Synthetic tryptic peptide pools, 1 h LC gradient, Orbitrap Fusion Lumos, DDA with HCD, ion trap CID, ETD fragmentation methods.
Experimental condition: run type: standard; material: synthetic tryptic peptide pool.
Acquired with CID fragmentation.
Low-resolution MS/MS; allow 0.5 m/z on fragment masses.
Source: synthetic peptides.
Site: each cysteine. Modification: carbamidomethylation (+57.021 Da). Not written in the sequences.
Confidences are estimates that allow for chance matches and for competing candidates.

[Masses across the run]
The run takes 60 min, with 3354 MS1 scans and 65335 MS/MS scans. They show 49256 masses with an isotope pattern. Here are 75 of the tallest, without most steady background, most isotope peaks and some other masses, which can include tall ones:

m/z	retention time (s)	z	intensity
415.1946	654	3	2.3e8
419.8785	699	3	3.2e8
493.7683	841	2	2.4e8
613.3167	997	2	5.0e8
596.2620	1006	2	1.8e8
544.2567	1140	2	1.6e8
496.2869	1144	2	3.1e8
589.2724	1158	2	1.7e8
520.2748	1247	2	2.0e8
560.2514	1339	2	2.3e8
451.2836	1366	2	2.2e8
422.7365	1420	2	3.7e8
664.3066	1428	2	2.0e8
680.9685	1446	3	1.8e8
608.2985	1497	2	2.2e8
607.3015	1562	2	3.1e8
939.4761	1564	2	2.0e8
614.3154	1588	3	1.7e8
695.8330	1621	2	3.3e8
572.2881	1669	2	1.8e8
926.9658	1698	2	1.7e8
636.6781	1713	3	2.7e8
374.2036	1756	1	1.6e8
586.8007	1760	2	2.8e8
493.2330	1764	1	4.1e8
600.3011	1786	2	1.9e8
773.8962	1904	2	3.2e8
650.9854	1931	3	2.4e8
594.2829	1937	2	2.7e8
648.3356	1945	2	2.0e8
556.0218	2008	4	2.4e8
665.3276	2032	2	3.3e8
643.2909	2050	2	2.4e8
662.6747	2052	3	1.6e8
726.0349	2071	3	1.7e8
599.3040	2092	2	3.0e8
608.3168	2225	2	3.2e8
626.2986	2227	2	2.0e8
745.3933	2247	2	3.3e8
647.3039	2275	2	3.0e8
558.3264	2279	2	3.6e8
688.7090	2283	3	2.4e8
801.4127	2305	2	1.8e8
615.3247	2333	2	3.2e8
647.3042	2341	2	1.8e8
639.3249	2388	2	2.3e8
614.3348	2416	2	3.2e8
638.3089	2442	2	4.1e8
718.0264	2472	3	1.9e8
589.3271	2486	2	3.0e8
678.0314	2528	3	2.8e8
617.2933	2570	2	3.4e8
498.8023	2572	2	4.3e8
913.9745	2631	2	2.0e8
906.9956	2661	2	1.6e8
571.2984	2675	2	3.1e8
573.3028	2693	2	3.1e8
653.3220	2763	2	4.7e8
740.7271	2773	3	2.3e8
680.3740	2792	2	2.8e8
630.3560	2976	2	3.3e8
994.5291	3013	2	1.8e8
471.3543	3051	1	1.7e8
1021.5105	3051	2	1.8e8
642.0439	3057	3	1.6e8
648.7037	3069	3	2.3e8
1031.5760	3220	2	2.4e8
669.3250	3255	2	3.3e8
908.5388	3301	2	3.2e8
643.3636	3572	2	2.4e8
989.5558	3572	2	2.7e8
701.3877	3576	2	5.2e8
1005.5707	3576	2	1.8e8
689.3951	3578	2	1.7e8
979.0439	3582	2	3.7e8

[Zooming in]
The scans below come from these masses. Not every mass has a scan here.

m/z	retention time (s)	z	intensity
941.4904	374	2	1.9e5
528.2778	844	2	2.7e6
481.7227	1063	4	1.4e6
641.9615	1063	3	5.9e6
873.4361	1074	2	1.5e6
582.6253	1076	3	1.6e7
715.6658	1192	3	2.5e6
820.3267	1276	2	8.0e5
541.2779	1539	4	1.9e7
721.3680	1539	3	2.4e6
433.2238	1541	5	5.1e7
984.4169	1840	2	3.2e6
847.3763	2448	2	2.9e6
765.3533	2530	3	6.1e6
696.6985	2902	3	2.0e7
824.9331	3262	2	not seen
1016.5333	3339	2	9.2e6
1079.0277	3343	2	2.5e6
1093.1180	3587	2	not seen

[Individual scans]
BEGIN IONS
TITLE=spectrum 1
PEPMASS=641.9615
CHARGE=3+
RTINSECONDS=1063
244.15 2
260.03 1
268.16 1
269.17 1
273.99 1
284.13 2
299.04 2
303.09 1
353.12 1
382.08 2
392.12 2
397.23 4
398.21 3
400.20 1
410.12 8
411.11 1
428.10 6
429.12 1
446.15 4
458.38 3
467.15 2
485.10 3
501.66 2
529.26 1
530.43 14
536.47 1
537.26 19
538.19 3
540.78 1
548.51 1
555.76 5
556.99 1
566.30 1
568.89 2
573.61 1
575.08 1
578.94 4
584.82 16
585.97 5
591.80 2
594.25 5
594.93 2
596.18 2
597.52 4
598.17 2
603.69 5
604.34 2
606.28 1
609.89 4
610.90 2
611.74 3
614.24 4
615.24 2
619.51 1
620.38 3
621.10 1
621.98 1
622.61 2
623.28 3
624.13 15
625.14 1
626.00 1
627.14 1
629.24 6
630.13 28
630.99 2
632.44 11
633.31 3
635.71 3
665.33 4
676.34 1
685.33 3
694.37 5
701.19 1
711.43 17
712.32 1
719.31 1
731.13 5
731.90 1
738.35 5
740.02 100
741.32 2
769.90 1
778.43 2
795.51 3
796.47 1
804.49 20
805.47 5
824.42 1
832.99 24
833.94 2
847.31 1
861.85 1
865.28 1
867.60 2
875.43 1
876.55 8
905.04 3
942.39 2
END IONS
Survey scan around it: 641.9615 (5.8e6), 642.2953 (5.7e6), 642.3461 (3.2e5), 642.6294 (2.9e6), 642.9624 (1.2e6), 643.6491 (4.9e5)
Fragment assignments:
m/z 537.26: y4
m/z 665.33: y5 +Q
m/z 778.43: y6 +L
m/z 530.43: y9^2+ +GSH
m/z 711.43: y12^2+ +FSQ
m/z 740.02: y13^2+ +G
m/z 804.49: y14^2+ +E
m/z 832.99: y15^2+ +G
m/z 876.55: y16^2+ +S
m/z 584.82: y16^3+
m/z 446.15: b5
m/z 630.13: b13^2+
m/z 694.37: b14^2+ +Q
m/z 428.10: b5-H2O
m/z 429.12: b5-H2O iso1
m/z 538.19: y4 iso1
Potential peptides: {"GDSGEGFSQGSHLQPHQR": 0.99}

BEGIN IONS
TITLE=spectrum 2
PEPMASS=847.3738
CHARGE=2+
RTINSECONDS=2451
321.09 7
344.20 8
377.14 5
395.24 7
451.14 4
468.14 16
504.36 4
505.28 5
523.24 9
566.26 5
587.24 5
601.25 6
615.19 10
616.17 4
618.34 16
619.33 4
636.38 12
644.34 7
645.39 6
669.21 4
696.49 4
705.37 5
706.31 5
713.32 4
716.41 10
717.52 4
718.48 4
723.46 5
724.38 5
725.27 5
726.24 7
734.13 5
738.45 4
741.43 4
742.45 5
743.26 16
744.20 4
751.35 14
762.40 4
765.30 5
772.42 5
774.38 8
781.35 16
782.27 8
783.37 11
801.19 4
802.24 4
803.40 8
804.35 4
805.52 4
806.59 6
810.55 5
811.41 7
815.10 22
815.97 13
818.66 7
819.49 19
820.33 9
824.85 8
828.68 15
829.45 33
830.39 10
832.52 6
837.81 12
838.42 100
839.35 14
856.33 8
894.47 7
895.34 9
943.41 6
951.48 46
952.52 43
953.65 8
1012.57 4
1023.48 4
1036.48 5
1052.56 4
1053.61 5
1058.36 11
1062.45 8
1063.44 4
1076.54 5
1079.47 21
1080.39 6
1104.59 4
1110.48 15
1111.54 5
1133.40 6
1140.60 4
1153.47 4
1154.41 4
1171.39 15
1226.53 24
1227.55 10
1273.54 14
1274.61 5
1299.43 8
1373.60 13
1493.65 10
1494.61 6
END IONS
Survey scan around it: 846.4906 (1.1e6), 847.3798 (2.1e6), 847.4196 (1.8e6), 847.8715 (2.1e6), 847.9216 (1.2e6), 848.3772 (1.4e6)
Fragment assignments:
m/z 395.24: y3 +TM[Oxidation]K
m/z 523.24: y4 +Q
m/z 636.38: y5 +I
m/z 751.35: y6 +D
m/z 951.48: y8 +IS
m/z 1079.47: y9 +Q
m/z 1226.53: y10 +F
m/z 1373.60: y11 +F
m/z 321.09: b2 +CC
m/z 468.14: b3 +F
m/z 615.19: b4 +F
m/z 743.26: b5 +Q
m/z 856.33: b6 +I
m/z 943.41: b7 +S
m/z 1058.36: b8 +D
m/z 1171.39: b9 +I
m/z 377.14: y3-H2O
m/z 505.28: y4-H2O
m/z 618.34: y5-H2O
m/z 1062.45: y9-NH3
m/z 725.27: b5-H2O
m/z 726.24: b5-NH3
m/z 1153.47: b9-H2O
m/z 587.24: a4
m/z 616.17: b4 iso1
m/z 744.20: b5 iso1
m/z 1063.44: y9-NH3 iso1
m/z 1080.39: y9 iso1
m/z 1227.55: y10 iso1
Potential peptides: {"CCFFQISDIQTM[Oxidation]K": 0.99}

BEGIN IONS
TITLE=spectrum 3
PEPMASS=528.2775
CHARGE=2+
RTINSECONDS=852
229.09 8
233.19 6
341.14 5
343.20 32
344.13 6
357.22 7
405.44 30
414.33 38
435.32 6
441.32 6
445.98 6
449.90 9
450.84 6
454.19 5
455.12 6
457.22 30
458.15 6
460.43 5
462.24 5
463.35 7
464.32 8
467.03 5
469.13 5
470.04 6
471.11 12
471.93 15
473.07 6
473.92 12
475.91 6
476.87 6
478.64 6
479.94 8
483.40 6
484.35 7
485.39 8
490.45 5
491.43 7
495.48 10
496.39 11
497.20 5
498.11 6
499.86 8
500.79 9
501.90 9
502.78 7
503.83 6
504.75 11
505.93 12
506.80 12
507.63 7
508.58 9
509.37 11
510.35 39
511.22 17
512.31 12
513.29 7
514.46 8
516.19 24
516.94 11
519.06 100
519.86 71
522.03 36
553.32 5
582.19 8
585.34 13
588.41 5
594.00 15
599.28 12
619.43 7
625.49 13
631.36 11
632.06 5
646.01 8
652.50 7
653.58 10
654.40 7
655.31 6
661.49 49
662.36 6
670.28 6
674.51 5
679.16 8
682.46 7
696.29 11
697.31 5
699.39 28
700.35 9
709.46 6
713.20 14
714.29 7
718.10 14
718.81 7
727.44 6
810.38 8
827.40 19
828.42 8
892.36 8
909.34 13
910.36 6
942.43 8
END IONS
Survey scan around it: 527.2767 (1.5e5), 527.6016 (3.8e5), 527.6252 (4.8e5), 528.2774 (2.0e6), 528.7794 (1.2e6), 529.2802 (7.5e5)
Fragment assignments:
m/z 343.20: y3 +PVK
m/z 457.22: y4 +N
m/z 585.34: y5 +Q
m/z 699.39: y6 +N
m/z 827.40: y7 +Q
m/z 414.33: y7^2+
m/z 942.43: y8 +D
m/z 471.93: y8^2+
m/z 357.22: b3 +LDQ
m/z 471.11: b4 +N
m/z 599.28: b5 +Q
m/z 713.20: b6 +N
m/z 810.38: b7 +P
m/z 909.34: b8 +V
m/z 454.19: b4-NH3
m/z 582.19: b5-NH3
m/z 696.29: b6-NH3
m/z 892.36: b8-NH3
m/z 519.06: prec-H2O^2+
m/z 458.15: y4 iso1
m/z 697.31: b6-NH3 iso1
m/z 700.35: y6 iso1
m/z 714.29: b6 iso1
m/z 828.42: y7 iso1
m/z 910.36: b8 iso1
Potential peptides: {"LDQNQNPVK": 0.99}

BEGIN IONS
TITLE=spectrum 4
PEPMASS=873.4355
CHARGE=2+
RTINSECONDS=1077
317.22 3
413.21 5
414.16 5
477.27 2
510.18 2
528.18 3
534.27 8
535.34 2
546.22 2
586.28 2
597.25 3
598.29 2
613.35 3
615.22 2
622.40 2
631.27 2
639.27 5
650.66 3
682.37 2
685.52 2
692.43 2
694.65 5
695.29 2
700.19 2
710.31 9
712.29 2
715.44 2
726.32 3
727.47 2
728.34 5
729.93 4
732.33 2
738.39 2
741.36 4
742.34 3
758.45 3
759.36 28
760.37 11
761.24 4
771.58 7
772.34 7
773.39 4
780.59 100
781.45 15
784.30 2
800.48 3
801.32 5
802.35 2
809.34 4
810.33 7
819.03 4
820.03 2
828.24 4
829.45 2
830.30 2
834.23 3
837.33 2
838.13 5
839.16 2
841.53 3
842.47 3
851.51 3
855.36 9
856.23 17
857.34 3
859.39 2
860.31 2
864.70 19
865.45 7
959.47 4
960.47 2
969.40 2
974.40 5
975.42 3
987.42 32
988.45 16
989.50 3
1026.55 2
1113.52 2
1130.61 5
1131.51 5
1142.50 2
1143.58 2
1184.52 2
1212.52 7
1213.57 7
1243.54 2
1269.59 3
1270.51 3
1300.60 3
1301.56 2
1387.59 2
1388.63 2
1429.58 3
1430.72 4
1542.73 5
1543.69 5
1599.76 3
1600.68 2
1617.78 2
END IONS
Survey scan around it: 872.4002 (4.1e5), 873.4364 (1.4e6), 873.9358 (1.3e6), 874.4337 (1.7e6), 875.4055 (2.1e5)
Fragment assignments:
m/z 317.22: y3 +LGK
m/z 477.27: y4 +C
m/z 534.27: y5 +G
m/z 759.36: y7 +PQ
m/z 974.40: y9 +SQ
m/z 1130.61: y10 +R
m/z 1300.60: y12 +GI
m/z 1387.59: y13 +S
m/z 729.93: y14^2+ +A
m/z 772.34: b7
m/z 859.39: b8 +S
m/z 987.42: b9 +Q
m/z 1212.52: b11 +PQ
m/z 1269.59: b12 +G
m/z 1429.58: b13 +C
m/z 1542.73: b14 +L
m/z 1599.76: b15 +G
m/z 741.36: y7-H2O
m/z 1113.52: y10-NH3
m/z 969.40: b9-H2O
m/z 959.47: a9
m/z 864.70: prec-H2O^2+
m/z 535.34: y5 iso1
m/z 760.37: y7 iso1
m/z 773.39: b7 iso1
m/z 975.42: y9 iso1
m/z 988.45: b9 iso1
m/z 1213.57: b11 iso1
m/z 1270.51: b12 iso1
m/z 1301.56: y12 iso1
m/z 1388.63: y13 iso1
m/z 1543.69: b14 iso1
m/z 1600.68: b15 iso1
Potential peptides: {"TWASGIRSQPQGCLGK": 0.90}

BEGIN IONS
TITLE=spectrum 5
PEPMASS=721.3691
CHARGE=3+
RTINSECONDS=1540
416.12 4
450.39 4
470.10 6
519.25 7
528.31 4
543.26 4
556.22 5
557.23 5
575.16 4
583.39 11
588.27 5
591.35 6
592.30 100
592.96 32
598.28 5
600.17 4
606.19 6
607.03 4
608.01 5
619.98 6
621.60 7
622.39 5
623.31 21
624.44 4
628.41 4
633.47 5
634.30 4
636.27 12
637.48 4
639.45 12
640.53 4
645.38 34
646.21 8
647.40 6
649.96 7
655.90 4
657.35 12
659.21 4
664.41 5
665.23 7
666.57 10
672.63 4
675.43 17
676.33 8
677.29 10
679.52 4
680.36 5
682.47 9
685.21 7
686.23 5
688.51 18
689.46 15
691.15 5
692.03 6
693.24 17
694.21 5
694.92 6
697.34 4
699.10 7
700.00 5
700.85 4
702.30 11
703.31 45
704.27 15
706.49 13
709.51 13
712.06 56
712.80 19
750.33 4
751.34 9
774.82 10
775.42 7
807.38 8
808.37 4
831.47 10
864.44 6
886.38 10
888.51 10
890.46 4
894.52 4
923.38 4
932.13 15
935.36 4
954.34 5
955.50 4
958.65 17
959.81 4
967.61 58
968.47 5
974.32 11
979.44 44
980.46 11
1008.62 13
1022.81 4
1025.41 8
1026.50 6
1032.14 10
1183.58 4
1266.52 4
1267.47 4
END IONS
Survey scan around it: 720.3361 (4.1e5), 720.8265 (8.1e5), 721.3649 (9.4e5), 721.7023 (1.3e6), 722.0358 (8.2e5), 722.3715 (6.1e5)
Fragment assignments:
m/z 519.25: y5
m/z 890.46: y8 +FHS
m/z 1183.58: y10 +HR
m/z 592.30: y10^2+
m/z 706.49: y12^2+ +LD
m/z 774.82: y13^2+ +H
m/z 831.47: y14^2+ +L
m/z 888.51: y15^2+ +N
m/z 932.13: y16^2+ +S
m/z 967.61: y17^2+ +A
m/z 645.38: y17^3+
m/z 1032.14: y18^2+ +E
m/z 688.51: y18^3+
m/z 751.34: b7
m/z 864.44: b8 +L
m/z 979.44: b9 +D
m/z 886.38: b16^2+
m/z 1008.62: b18^2+ +PF
m/z 583.39: y10-H2O^2+
m/z 958.65: y17-H2O^2+
m/z 980.46: b9 iso1
Potential peptides: {"VEASNLHLDHRFHSAGPFK": 0.99}

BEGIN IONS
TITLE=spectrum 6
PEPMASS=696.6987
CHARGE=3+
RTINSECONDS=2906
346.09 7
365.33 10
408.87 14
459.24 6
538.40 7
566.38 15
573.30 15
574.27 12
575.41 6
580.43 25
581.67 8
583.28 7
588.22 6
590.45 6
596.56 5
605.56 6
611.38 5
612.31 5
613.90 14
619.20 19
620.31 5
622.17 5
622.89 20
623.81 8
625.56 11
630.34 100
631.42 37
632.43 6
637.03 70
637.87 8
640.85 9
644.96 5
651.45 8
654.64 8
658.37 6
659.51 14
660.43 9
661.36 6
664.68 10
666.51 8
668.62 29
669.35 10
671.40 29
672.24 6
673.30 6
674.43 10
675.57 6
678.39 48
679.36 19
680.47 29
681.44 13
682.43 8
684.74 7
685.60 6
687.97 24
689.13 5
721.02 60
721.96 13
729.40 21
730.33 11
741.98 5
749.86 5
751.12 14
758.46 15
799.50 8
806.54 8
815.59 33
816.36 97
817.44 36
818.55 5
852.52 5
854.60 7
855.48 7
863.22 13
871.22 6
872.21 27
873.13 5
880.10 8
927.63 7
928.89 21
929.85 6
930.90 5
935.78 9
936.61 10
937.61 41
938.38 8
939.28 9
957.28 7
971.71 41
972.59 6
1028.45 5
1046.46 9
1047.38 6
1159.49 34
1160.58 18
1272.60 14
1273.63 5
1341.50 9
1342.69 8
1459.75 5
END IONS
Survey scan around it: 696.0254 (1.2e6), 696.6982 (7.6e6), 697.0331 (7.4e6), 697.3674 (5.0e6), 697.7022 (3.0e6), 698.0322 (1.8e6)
Fragment assignments:
m/z 573.30: y5
m/z 630.34: y6 +G
m/z 729.40: y7 +V
m/z 365.33: y7^2+
m/z 816.36: y8 +S
m/z 408.87: y8^2+
m/z 590.45: y11^2+ +HLL
m/z 751.12: y14^2+ +TYG
m/z 872.21: y16^2+ +LE
m/z 937.61: y17^2+ +M
m/z 625.56: y17^3+
m/z 346.09: b3 +DVM
m/z 588.22: b5 +LE
m/z 1046.46: b9
m/z 1159.49: b10 +L
m/z 580.43: b10^2+
m/z 1272.60: b11 +L
m/z 637.03: b11^2+
m/z 680.47: b12^2+ +S
m/z 758.46: b14^2+ +VG
m/z 971.71: b18^2+
m/z 799.50: y8-NH3
m/z 1028.45: b9-H2O
m/z 721.02: b13-H2O^2+
m/z 671.40: b12-H2O^2+ or b6-H2O
m/z 815.59: y15^2+ or b15^2+
m/z 631.42: y6 iso1
m/z 730.33: y7 iso1
m/z 817.44: y8 iso1
m/z 1047.38: b9 iso1
m/z 1160.58: b10 iso1
m/z 1273.63: b11 iso1
Potential peptides: {"DVMLETYGHLLSVGNQIAK": 0.90}

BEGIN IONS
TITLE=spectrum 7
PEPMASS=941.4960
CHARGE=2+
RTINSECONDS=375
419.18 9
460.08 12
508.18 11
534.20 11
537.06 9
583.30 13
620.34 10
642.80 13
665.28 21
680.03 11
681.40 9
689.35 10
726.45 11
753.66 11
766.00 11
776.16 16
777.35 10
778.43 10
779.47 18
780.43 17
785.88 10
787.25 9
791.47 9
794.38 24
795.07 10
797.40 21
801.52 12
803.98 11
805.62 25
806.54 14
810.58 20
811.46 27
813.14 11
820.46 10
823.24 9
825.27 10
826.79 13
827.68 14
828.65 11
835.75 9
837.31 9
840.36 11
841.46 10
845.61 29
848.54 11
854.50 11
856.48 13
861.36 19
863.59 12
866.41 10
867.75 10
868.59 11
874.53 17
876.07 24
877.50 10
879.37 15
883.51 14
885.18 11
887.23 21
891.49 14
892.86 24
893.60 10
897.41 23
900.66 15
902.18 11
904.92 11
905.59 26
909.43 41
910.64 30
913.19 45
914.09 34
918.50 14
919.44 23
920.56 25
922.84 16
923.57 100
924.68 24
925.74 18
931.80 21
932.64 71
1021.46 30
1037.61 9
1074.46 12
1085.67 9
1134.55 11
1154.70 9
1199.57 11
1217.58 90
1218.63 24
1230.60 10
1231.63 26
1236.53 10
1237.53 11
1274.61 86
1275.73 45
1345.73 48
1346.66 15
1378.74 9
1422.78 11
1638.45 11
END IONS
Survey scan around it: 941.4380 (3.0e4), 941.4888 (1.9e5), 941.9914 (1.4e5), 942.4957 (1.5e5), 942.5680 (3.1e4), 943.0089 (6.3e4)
Fragment assignments:
m/z 920.56: y8
m/z 1021.46: y9 +T
m/z 1217.58: y11 +PV
m/z 1274.61: y12 +G
m/z 1345.73: y13 +A
m/z 794.38: y15^2+ +LE
m/z 665.28: b6
m/z 861.36: b8 +PV
m/z 1422.78: b13
m/z 932.64: prec-H2O^2+
m/z 1218.63: y11 iso1
m/z 1346.66: y13 iso1
Potential peptides: {"FFLEAGPVTSLLM[Oxidation]SPEK": 0.75}

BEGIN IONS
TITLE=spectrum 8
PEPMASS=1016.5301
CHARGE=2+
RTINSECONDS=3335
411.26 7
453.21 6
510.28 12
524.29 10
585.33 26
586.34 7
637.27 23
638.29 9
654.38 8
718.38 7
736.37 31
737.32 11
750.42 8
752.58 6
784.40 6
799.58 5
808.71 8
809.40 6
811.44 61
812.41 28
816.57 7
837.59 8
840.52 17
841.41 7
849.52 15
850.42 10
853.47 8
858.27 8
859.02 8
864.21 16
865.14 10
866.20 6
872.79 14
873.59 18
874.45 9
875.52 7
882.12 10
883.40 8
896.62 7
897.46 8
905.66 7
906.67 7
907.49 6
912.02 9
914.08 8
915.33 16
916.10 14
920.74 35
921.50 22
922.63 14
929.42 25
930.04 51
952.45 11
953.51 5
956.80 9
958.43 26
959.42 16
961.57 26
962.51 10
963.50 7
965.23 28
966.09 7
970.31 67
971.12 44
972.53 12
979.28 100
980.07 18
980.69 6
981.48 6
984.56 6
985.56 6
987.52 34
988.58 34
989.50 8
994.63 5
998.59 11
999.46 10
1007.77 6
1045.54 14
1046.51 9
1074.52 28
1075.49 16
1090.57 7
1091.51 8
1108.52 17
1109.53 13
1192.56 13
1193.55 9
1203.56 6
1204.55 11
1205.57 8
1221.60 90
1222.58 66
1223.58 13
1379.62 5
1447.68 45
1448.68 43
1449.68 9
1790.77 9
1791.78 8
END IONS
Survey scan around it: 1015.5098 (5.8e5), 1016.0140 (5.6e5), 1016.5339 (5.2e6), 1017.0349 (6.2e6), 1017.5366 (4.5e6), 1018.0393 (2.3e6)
Fragment assignments:
m/z 585.33: y6
m/z 811.44: y8 +PE
m/z 958.43: y9 +F
m/z 1045.54: y10 +S
m/z 1192.56: y11 +F
m/z 1790.77: y16
m/z 654.38: b6
m/z 840.52: b7 +W
m/z 987.52: b8 +F
m/z 1074.52: b9 +S
m/z 1221.60: b10 +F
m/z 1447.68: b12 +PE
m/z 929.42: b16^2+
m/z 979.28: b17^2+ +V
m/z 637.27: b6-NH3
m/z 1203.56: b10-H2O
m/z 1204.55: b10-NH3
m/z 586.34: y6 iso1
m/z 638.29: b6-NH3 iso1
m/z 841.41: b7 iso1
m/z 959.42: y9 iso1
m/z 1046.51: y10 iso1
m/z 1075.49: b9 iso1
m/z 1193.55: y11 iso1
m/z 1205.57: b10-NH3 iso1
m/z 1222.58: b10 iso1
m/z 1448.68: b12 iso1
m/z 1791.78: y16 iso1
Potential peptides: {"IKLGNQWFSFPEPEALVG": 0.99}

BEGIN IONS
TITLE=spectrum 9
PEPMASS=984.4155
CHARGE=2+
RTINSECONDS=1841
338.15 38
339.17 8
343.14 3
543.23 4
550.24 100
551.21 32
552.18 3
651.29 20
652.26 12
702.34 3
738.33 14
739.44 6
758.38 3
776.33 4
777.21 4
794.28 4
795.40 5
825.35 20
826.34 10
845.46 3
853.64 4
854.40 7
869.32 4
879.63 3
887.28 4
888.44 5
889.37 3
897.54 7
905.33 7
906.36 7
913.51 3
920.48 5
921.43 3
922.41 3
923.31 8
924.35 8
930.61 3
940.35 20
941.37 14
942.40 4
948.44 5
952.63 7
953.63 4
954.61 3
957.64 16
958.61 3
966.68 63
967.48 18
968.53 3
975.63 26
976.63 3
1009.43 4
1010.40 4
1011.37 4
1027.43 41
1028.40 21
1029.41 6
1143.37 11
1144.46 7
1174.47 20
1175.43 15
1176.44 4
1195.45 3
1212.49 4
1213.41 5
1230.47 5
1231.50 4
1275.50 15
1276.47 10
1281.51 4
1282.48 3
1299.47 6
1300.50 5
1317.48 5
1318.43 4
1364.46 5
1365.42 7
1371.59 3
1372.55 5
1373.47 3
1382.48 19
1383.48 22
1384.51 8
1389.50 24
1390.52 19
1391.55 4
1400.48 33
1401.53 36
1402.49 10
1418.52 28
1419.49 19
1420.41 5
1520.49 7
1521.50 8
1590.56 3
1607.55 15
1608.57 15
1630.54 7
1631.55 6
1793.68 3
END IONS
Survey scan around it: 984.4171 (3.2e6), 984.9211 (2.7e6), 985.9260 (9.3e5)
Fragment assignments:
m/z 338.15: y2 +YR
m/z 550.24: y4 +PD
m/z 651.29: y5 +T
m/z 738.33: y6 +S
m/z 825.35: y7 +S
m/z 940.35: y8 +D
m/z 1027.43: y9 +S
m/z 1174.47: y10 +F
m/z 1275.50: y11 +T
m/z 1389.50: y12 +N
m/z 1607.55: y14 +SM
m/z 794.28: b8
m/z 1143.37: b11 +FSD
m/z 1230.47: b12 +S
m/z 1317.48: b13 +S
m/z 1418.52: b14 +T
m/z 1630.54: b16 +PD
m/z 1009.43: y9-H2O
m/z 1371.59: y12-H2O
m/z 1372.55: y12-NH3
m/z 1590.56: y14-NH3
m/z 343.14: b4-H2O
m/z 776.33: b8-H2O
m/z 777.21: b8-NH3
m/z 1011.37: b10-NH3
m/z 1212.49: b12-H2O
m/z 1213.41: b12-NH3
m/z 1299.47: b13-H2O
m/z 1400.48: b14-H2O
m/z 1401.53: b14-NH3
m/z 975.63: prec-H2O^2+
m/z 551.21: y4 iso1
m/z 739.44: y6 iso1
m/z 826.34: y7 iso1
m/z 1144.46: b11 iso1
m/z 1175.43: y10 iso1
m/z 1231.50: b12 iso1
m/z 1276.47: y11 iso1
m/z 1318.43: b13 iso1
m/z 1373.47: y12-NH3 iso1
m/z 1390.52: y12 iso1
m/z 1402.49: b14-NH3 iso1
m/z 1419.49: b14 iso1
m/z 1608.57: y14 iso1
m/z 1631.55: b16 iso1
Potential peptides: {"SSSVSMNTFSDSSTPDYR": 0.99}

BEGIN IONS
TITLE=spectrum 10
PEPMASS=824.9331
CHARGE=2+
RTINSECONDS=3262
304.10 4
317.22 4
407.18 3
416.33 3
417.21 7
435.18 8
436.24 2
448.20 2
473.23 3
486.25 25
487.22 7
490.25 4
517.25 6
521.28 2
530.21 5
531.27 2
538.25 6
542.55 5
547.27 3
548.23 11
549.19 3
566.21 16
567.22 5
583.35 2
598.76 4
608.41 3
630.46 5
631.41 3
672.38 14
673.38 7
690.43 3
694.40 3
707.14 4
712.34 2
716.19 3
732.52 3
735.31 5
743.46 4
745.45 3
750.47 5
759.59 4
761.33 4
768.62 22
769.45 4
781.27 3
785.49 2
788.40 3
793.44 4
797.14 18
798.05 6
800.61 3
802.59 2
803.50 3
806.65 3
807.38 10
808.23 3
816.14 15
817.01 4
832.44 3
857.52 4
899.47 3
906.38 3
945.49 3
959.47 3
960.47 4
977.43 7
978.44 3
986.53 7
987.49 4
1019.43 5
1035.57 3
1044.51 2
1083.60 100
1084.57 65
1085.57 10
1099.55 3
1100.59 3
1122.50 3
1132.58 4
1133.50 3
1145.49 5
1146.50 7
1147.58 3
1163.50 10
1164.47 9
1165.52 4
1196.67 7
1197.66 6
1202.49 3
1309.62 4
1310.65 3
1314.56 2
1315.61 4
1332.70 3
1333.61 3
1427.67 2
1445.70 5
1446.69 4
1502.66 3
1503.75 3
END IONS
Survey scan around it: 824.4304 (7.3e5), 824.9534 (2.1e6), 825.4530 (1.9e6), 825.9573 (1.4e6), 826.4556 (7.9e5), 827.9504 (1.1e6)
Fragment assignments:
m/z 317.22: y3 +IGK
m/z 416.33: y4 +V
m/z 517.25: y5 +T
m/z 630.46: y6 +L
m/z 743.46: y7 +L
m/z 1035.57: y9 +YE
m/z 1309.62: y12 +GGC
m/z 768.62: y14^2+ +PE
m/z 906.38: b8
m/z 1019.43: b9 +L
m/z 1132.58: b10 +L
m/z 1332.70: b12 +TV
m/z 1445.70: b13 +I
m/z 1502.66: b14 +G
m/z 1314.56: b12-H2O
m/z 1427.67: b13-H2O
m/z 816.14: prec-H2O^2+
m/z 1133.50: b10 iso1
m/z 1310.65: y12 iso1
m/z 1333.61: b12 iso1
m/z 1446.69: b13 iso1
m/z 1503.75: b14 iso1
Potential peptides: {"LPEGGCYELLTVIGK": 0.90}

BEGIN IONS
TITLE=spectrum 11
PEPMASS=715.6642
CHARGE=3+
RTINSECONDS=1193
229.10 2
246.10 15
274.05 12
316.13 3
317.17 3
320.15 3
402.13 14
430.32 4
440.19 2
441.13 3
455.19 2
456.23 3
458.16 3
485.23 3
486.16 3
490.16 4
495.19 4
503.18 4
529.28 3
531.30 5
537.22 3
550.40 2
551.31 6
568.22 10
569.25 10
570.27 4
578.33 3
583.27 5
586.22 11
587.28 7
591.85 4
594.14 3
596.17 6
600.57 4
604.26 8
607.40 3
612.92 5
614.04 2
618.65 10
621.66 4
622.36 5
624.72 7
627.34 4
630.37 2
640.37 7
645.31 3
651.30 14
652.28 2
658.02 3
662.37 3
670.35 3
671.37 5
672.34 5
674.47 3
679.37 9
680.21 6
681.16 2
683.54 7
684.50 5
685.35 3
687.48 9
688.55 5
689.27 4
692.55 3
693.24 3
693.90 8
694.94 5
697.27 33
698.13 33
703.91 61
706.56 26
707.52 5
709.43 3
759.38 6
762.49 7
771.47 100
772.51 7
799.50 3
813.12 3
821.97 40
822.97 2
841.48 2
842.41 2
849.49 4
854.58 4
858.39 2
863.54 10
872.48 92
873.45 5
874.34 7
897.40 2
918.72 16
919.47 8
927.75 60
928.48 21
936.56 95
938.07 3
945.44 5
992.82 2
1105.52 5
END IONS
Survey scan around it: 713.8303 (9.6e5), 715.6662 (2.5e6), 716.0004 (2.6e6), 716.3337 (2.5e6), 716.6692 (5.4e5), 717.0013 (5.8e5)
Fragment assignments:
m/z 246.10: y2 +AR
m/z 430.32: y4 +IA
m/z 531.30: y5 +T
m/z 645.31: y6 +N
m/z 759.38: y7 +N
m/z 874.34: y8 +D
m/z 945.44: y9 +A
m/z 1105.52: y10 +C
m/z 771.47: y14^2+
m/z 821.97: y15^2+ +T
m/z 872.48: y16^2+ +T
m/z 936.56: y17^2+ +Q
m/z 274.05: b2 +CL
m/z 402.13: b3 +Q
m/z 503.18: b4 +T
m/z 604.26: b5 +T
m/z 863.54: y16-H2O^2+
m/z 586.22: b5-H2O
Potential peptides: {"CLQTTPTTHCADNNTIAAR": 0.99}

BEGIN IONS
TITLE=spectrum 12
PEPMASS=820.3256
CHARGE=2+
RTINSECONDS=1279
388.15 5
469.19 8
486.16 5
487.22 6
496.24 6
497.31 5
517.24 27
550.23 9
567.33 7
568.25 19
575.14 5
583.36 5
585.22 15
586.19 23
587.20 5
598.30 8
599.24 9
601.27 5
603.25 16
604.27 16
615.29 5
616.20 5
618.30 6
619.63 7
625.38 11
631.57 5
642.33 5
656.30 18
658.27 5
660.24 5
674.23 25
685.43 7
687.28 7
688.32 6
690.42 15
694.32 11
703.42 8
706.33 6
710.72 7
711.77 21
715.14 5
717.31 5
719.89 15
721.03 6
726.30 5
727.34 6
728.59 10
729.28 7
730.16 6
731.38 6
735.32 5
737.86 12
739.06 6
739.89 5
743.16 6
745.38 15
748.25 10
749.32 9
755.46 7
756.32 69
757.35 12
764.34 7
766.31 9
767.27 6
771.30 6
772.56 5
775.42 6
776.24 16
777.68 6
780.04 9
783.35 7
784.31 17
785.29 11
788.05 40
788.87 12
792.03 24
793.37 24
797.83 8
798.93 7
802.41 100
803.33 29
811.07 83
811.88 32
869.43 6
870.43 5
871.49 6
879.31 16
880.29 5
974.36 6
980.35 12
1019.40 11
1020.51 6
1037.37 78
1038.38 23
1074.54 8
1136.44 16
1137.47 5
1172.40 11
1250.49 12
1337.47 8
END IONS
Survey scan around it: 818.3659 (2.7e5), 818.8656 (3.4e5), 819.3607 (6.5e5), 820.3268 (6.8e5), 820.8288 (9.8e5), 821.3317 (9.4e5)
Fragment assignments:
m/z 735.32: y6
m/z 879.31: y8 +SG
m/z 980.35: y9 +T
m/z 1037.37: y10 +G
m/z 1136.44: y11 +V
m/z 1250.49: y12 +N
m/z 1337.47: y13 +S
m/z 719.89: y14^2+ +T
m/z 748.25: y15^2+ +G
m/z 792.03: y16^2+ +S
m/z 603.25: b7
m/z 660.24: b8 +G
m/z 717.31: y6-H2O
m/z 1019.40: y10-H2O
m/z 486.16: b6-H2O
m/z 487.22: b6-NH3
m/z 585.22: b7-H2O
m/z 586.19: b7-NH3
m/z 642.33: b8-H2O
m/z 811.07: prec-H2O^2+
m/z 587.20: b7-NH3 iso1
m/z 880.29: y8 iso1
m/z 1038.38: y10 iso1
m/z 1137.47: y11 iso1
Potential peptides: {"GSGTSNVGTSGDHDDSF": 0.99}

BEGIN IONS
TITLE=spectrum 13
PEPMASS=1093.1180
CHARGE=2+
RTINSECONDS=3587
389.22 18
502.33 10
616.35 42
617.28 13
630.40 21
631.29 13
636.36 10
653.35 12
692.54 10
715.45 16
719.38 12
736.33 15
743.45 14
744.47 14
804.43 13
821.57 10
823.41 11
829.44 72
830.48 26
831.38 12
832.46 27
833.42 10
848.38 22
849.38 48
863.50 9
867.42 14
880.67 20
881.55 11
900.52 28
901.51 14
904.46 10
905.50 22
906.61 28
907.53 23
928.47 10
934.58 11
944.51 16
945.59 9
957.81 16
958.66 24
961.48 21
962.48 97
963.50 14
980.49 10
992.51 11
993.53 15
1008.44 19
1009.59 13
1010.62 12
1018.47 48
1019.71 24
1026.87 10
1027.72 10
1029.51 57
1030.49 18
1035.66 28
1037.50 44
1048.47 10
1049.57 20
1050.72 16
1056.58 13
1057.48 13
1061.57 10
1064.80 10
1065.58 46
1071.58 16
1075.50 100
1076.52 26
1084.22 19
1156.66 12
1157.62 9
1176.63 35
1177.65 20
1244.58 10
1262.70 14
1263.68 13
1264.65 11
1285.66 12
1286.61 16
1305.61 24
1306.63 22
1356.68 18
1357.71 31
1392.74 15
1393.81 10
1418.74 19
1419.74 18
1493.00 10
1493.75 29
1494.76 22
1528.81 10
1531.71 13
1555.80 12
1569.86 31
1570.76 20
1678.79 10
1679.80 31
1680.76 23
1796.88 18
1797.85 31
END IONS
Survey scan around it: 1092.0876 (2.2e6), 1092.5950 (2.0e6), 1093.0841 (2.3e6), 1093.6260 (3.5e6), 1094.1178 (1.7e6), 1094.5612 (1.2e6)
Fragment assignments:
m/z 389.22: y3 +LTR
m/z 502.33: y4 +I
m/z 616.35: y5 +N
m/z 715.45: y6 +V
m/z 829.44: y7 +N
m/z 900.52: y8 +A
m/z 1029.51: y9 +E
m/z 1176.63: y10 +F
m/z 1305.61: y11 +E
m/z 653.35: y11^2+
m/z 1418.74: y12 +L
m/z 1531.71: y13 +L
m/z 880.67: b8
m/z 1156.66: b10 +EF
m/z 1285.66: b11 +E
m/z 1356.68: b12 +A
m/z 1569.86: b14 +NV
m/z 1796.88: b16 +NI
m/z 636.36: b6-H2O
m/z 863.50: b8-NH3
m/z 992.51: b9-NH3
m/z 1084.22: prec-H2O^2+
m/z 617.28: y5 iso1
m/z 830.48: y7 iso1
m/z 881.55: b8 iso1
m/z 901.51: y8 iso1
m/z 1030.49: y9 iso1
m/z 1157.62: b10 iso1
m/z 1177.65: y10 iso1
m/z 1306.63: y11 iso1
m/z 1419.74: y12 iso1
m/z 1570.76: b14 iso1
Potential peptides: {"EAIINLLLEFEANVNILTR": 0.99}

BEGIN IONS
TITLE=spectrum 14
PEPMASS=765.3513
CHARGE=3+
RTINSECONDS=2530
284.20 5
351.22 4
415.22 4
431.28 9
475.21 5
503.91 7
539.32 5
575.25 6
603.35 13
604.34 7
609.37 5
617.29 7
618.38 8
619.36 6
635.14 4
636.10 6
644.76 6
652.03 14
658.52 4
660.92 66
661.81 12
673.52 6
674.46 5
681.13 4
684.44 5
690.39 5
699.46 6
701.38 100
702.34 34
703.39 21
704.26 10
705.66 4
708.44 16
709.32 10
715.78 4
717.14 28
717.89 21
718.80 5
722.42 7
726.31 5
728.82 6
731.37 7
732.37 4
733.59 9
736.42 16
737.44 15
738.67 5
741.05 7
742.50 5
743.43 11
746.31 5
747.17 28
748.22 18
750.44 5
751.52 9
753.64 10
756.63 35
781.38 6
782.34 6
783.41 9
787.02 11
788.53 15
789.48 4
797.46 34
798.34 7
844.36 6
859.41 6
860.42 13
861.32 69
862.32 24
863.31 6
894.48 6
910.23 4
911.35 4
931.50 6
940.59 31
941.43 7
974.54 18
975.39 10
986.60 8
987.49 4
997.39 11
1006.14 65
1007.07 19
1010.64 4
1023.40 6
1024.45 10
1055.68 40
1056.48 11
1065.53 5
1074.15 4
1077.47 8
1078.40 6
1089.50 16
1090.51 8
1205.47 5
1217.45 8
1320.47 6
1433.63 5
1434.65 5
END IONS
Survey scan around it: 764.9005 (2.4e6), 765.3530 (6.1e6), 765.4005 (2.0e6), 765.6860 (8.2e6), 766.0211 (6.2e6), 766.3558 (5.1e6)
Fragment assignments:
m/z 475.21: y4
m/z 701.38: y6 +PE
m/z 861.32: y7 +C
m/z 431.28: y7^2+
m/z 1089.50: y9 +DL
m/z 1217.45: y10 +Q
m/z 609.37: y10^2+
m/z 644.76: y11^2+ +A
m/z 787.02: y13^2+ +HF
m/z 860.42: y14^2+ +F
m/z 940.59: y15^2+ +C
m/z 1006.14: y16^2+ +M
m/z 1055.68: y17^2+ +V
m/z 736.42: y18^3+ +P
m/z 284.20: b3 +SPV
m/z 415.22: b4 +M
m/z 575.25: b5 +C
m/z 722.42: b6 +F
m/z 859.41: b7 +H
m/z 1077.47: b9 +FA
m/z 539.32: b9^2+
m/z 1205.47: b10 +Q
m/z 603.35: b10^2+
m/z 1320.47: b11 +D
m/z 660.92: b11^2+
m/z 1433.63: b12 +L
m/z 717.14: b12^2+
m/z 797.46: b13^2+ +C
m/z 844.36: y7-NH3
m/z 652.03: b11-H2O^2+
m/z 708.44: b12-H2O^2+
m/z 788.53: b13-H2O^2+
m/z 974.54: y8 or b16^2+
m/z 702.34: y6 iso1
m/z 862.32: y7 iso1
m/z 1078.40: b9 iso1
m/z 1090.51: y9 iso1
m/z 1434.65: b12 iso1
Potential peptides: {"SPVMCFHFAQDLCPEQSLK": 0.99}

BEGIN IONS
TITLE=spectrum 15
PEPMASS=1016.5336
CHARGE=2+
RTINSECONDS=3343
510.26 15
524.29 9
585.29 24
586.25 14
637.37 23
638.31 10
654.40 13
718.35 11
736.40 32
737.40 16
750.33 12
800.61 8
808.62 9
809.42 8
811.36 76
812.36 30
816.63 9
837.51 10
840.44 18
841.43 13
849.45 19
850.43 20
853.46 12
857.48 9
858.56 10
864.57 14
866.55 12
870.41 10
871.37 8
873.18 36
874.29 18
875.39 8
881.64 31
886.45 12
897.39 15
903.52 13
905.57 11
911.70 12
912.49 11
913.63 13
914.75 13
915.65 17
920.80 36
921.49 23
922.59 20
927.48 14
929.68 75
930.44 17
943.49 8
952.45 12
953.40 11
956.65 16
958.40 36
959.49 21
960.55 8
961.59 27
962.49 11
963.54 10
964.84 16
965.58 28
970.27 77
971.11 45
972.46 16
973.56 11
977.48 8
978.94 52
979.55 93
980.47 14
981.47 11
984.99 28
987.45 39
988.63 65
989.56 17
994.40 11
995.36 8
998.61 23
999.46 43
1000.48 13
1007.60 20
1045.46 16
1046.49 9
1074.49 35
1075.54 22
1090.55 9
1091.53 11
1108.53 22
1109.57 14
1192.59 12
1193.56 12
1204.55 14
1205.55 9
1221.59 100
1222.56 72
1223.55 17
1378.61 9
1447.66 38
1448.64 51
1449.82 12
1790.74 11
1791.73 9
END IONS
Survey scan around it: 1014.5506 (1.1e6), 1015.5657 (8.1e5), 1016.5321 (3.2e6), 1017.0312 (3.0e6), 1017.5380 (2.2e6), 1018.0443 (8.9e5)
Same precursor as scan 8 and at about the same time. The peaks in common include scan 8's b16^2+, b17^2+, y6, y8, y9, y10, y11 and y16.
Fragment assignments:
m/z 585.29: y6
m/z 811.36: y8 +PE
m/z 958.40: y9 +F
m/z 1045.46: y10 +S
m/z 1192.59: y11 +F
m/z 1378.61: y12 +W
m/z 1790.74: y16
m/z 654.40: b6
m/z 840.44: b7 +W
m/z 987.45: b8 +F
m/z 1074.49: b9 +S
m/z 1221.59: b10 +F
m/z 1447.66: b12 +PE
m/z 929.68: b16^2+
m/z 978.94: b17^2+ +V
m/z 637.37: b6-NH3
m/z 1204.55: b10-NH3
m/z 1007.60: prec-H2O^2+
m/z 638.31: b6-NH3 iso1
m/z 812.36: y8 iso1
m/z 1046.49: y10 iso1
m/z 1075.54: b9 iso1
m/z 1205.55: b10-NH3 iso1
m/z 1222.56: b10 iso1
m/z 1791.73: y16 iso1
Potential peptides: {"IKLGNQWFSFPEPEALVG": 0.99}

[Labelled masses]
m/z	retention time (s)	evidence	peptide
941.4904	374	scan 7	FFLEAGPVTSLLM[Oxidation]SPEK (uncertain)
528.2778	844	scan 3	LDQNQNPVK
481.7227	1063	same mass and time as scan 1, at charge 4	GDSGEGFSQGSHLQPHQR
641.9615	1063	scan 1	GDSGEGFSQGSHLQPHQR
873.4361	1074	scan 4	TWASGIRSQPQGCLGK
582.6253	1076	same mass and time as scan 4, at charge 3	TWASGIRSQPQGCLGK
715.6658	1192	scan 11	CLQTTPTTHCADNNTIAAR
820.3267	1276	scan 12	GSGTSNVGTSGDHDDSF
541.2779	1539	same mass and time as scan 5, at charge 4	VEASNLHLDHRFHSAGPFK
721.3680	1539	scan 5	VEASNLHLDHRFHSAGPFK
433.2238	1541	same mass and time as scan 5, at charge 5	VEASNLHLDHRFHSAGPFK
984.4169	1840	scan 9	SSSVSMNTFSDSSTPDYR
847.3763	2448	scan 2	CCFFQISDIQTM[Oxidation]K
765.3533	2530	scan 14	SPVMCFHFAQDLCPEQSLK
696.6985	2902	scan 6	DVMLETYGHLLSVGNQIAK
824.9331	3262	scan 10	LPEGGCYELLTVIGK
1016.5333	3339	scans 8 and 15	IKLGNQWFSFPEPEALVG
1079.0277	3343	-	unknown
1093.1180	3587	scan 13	EAIINLLLEFEANVNILTR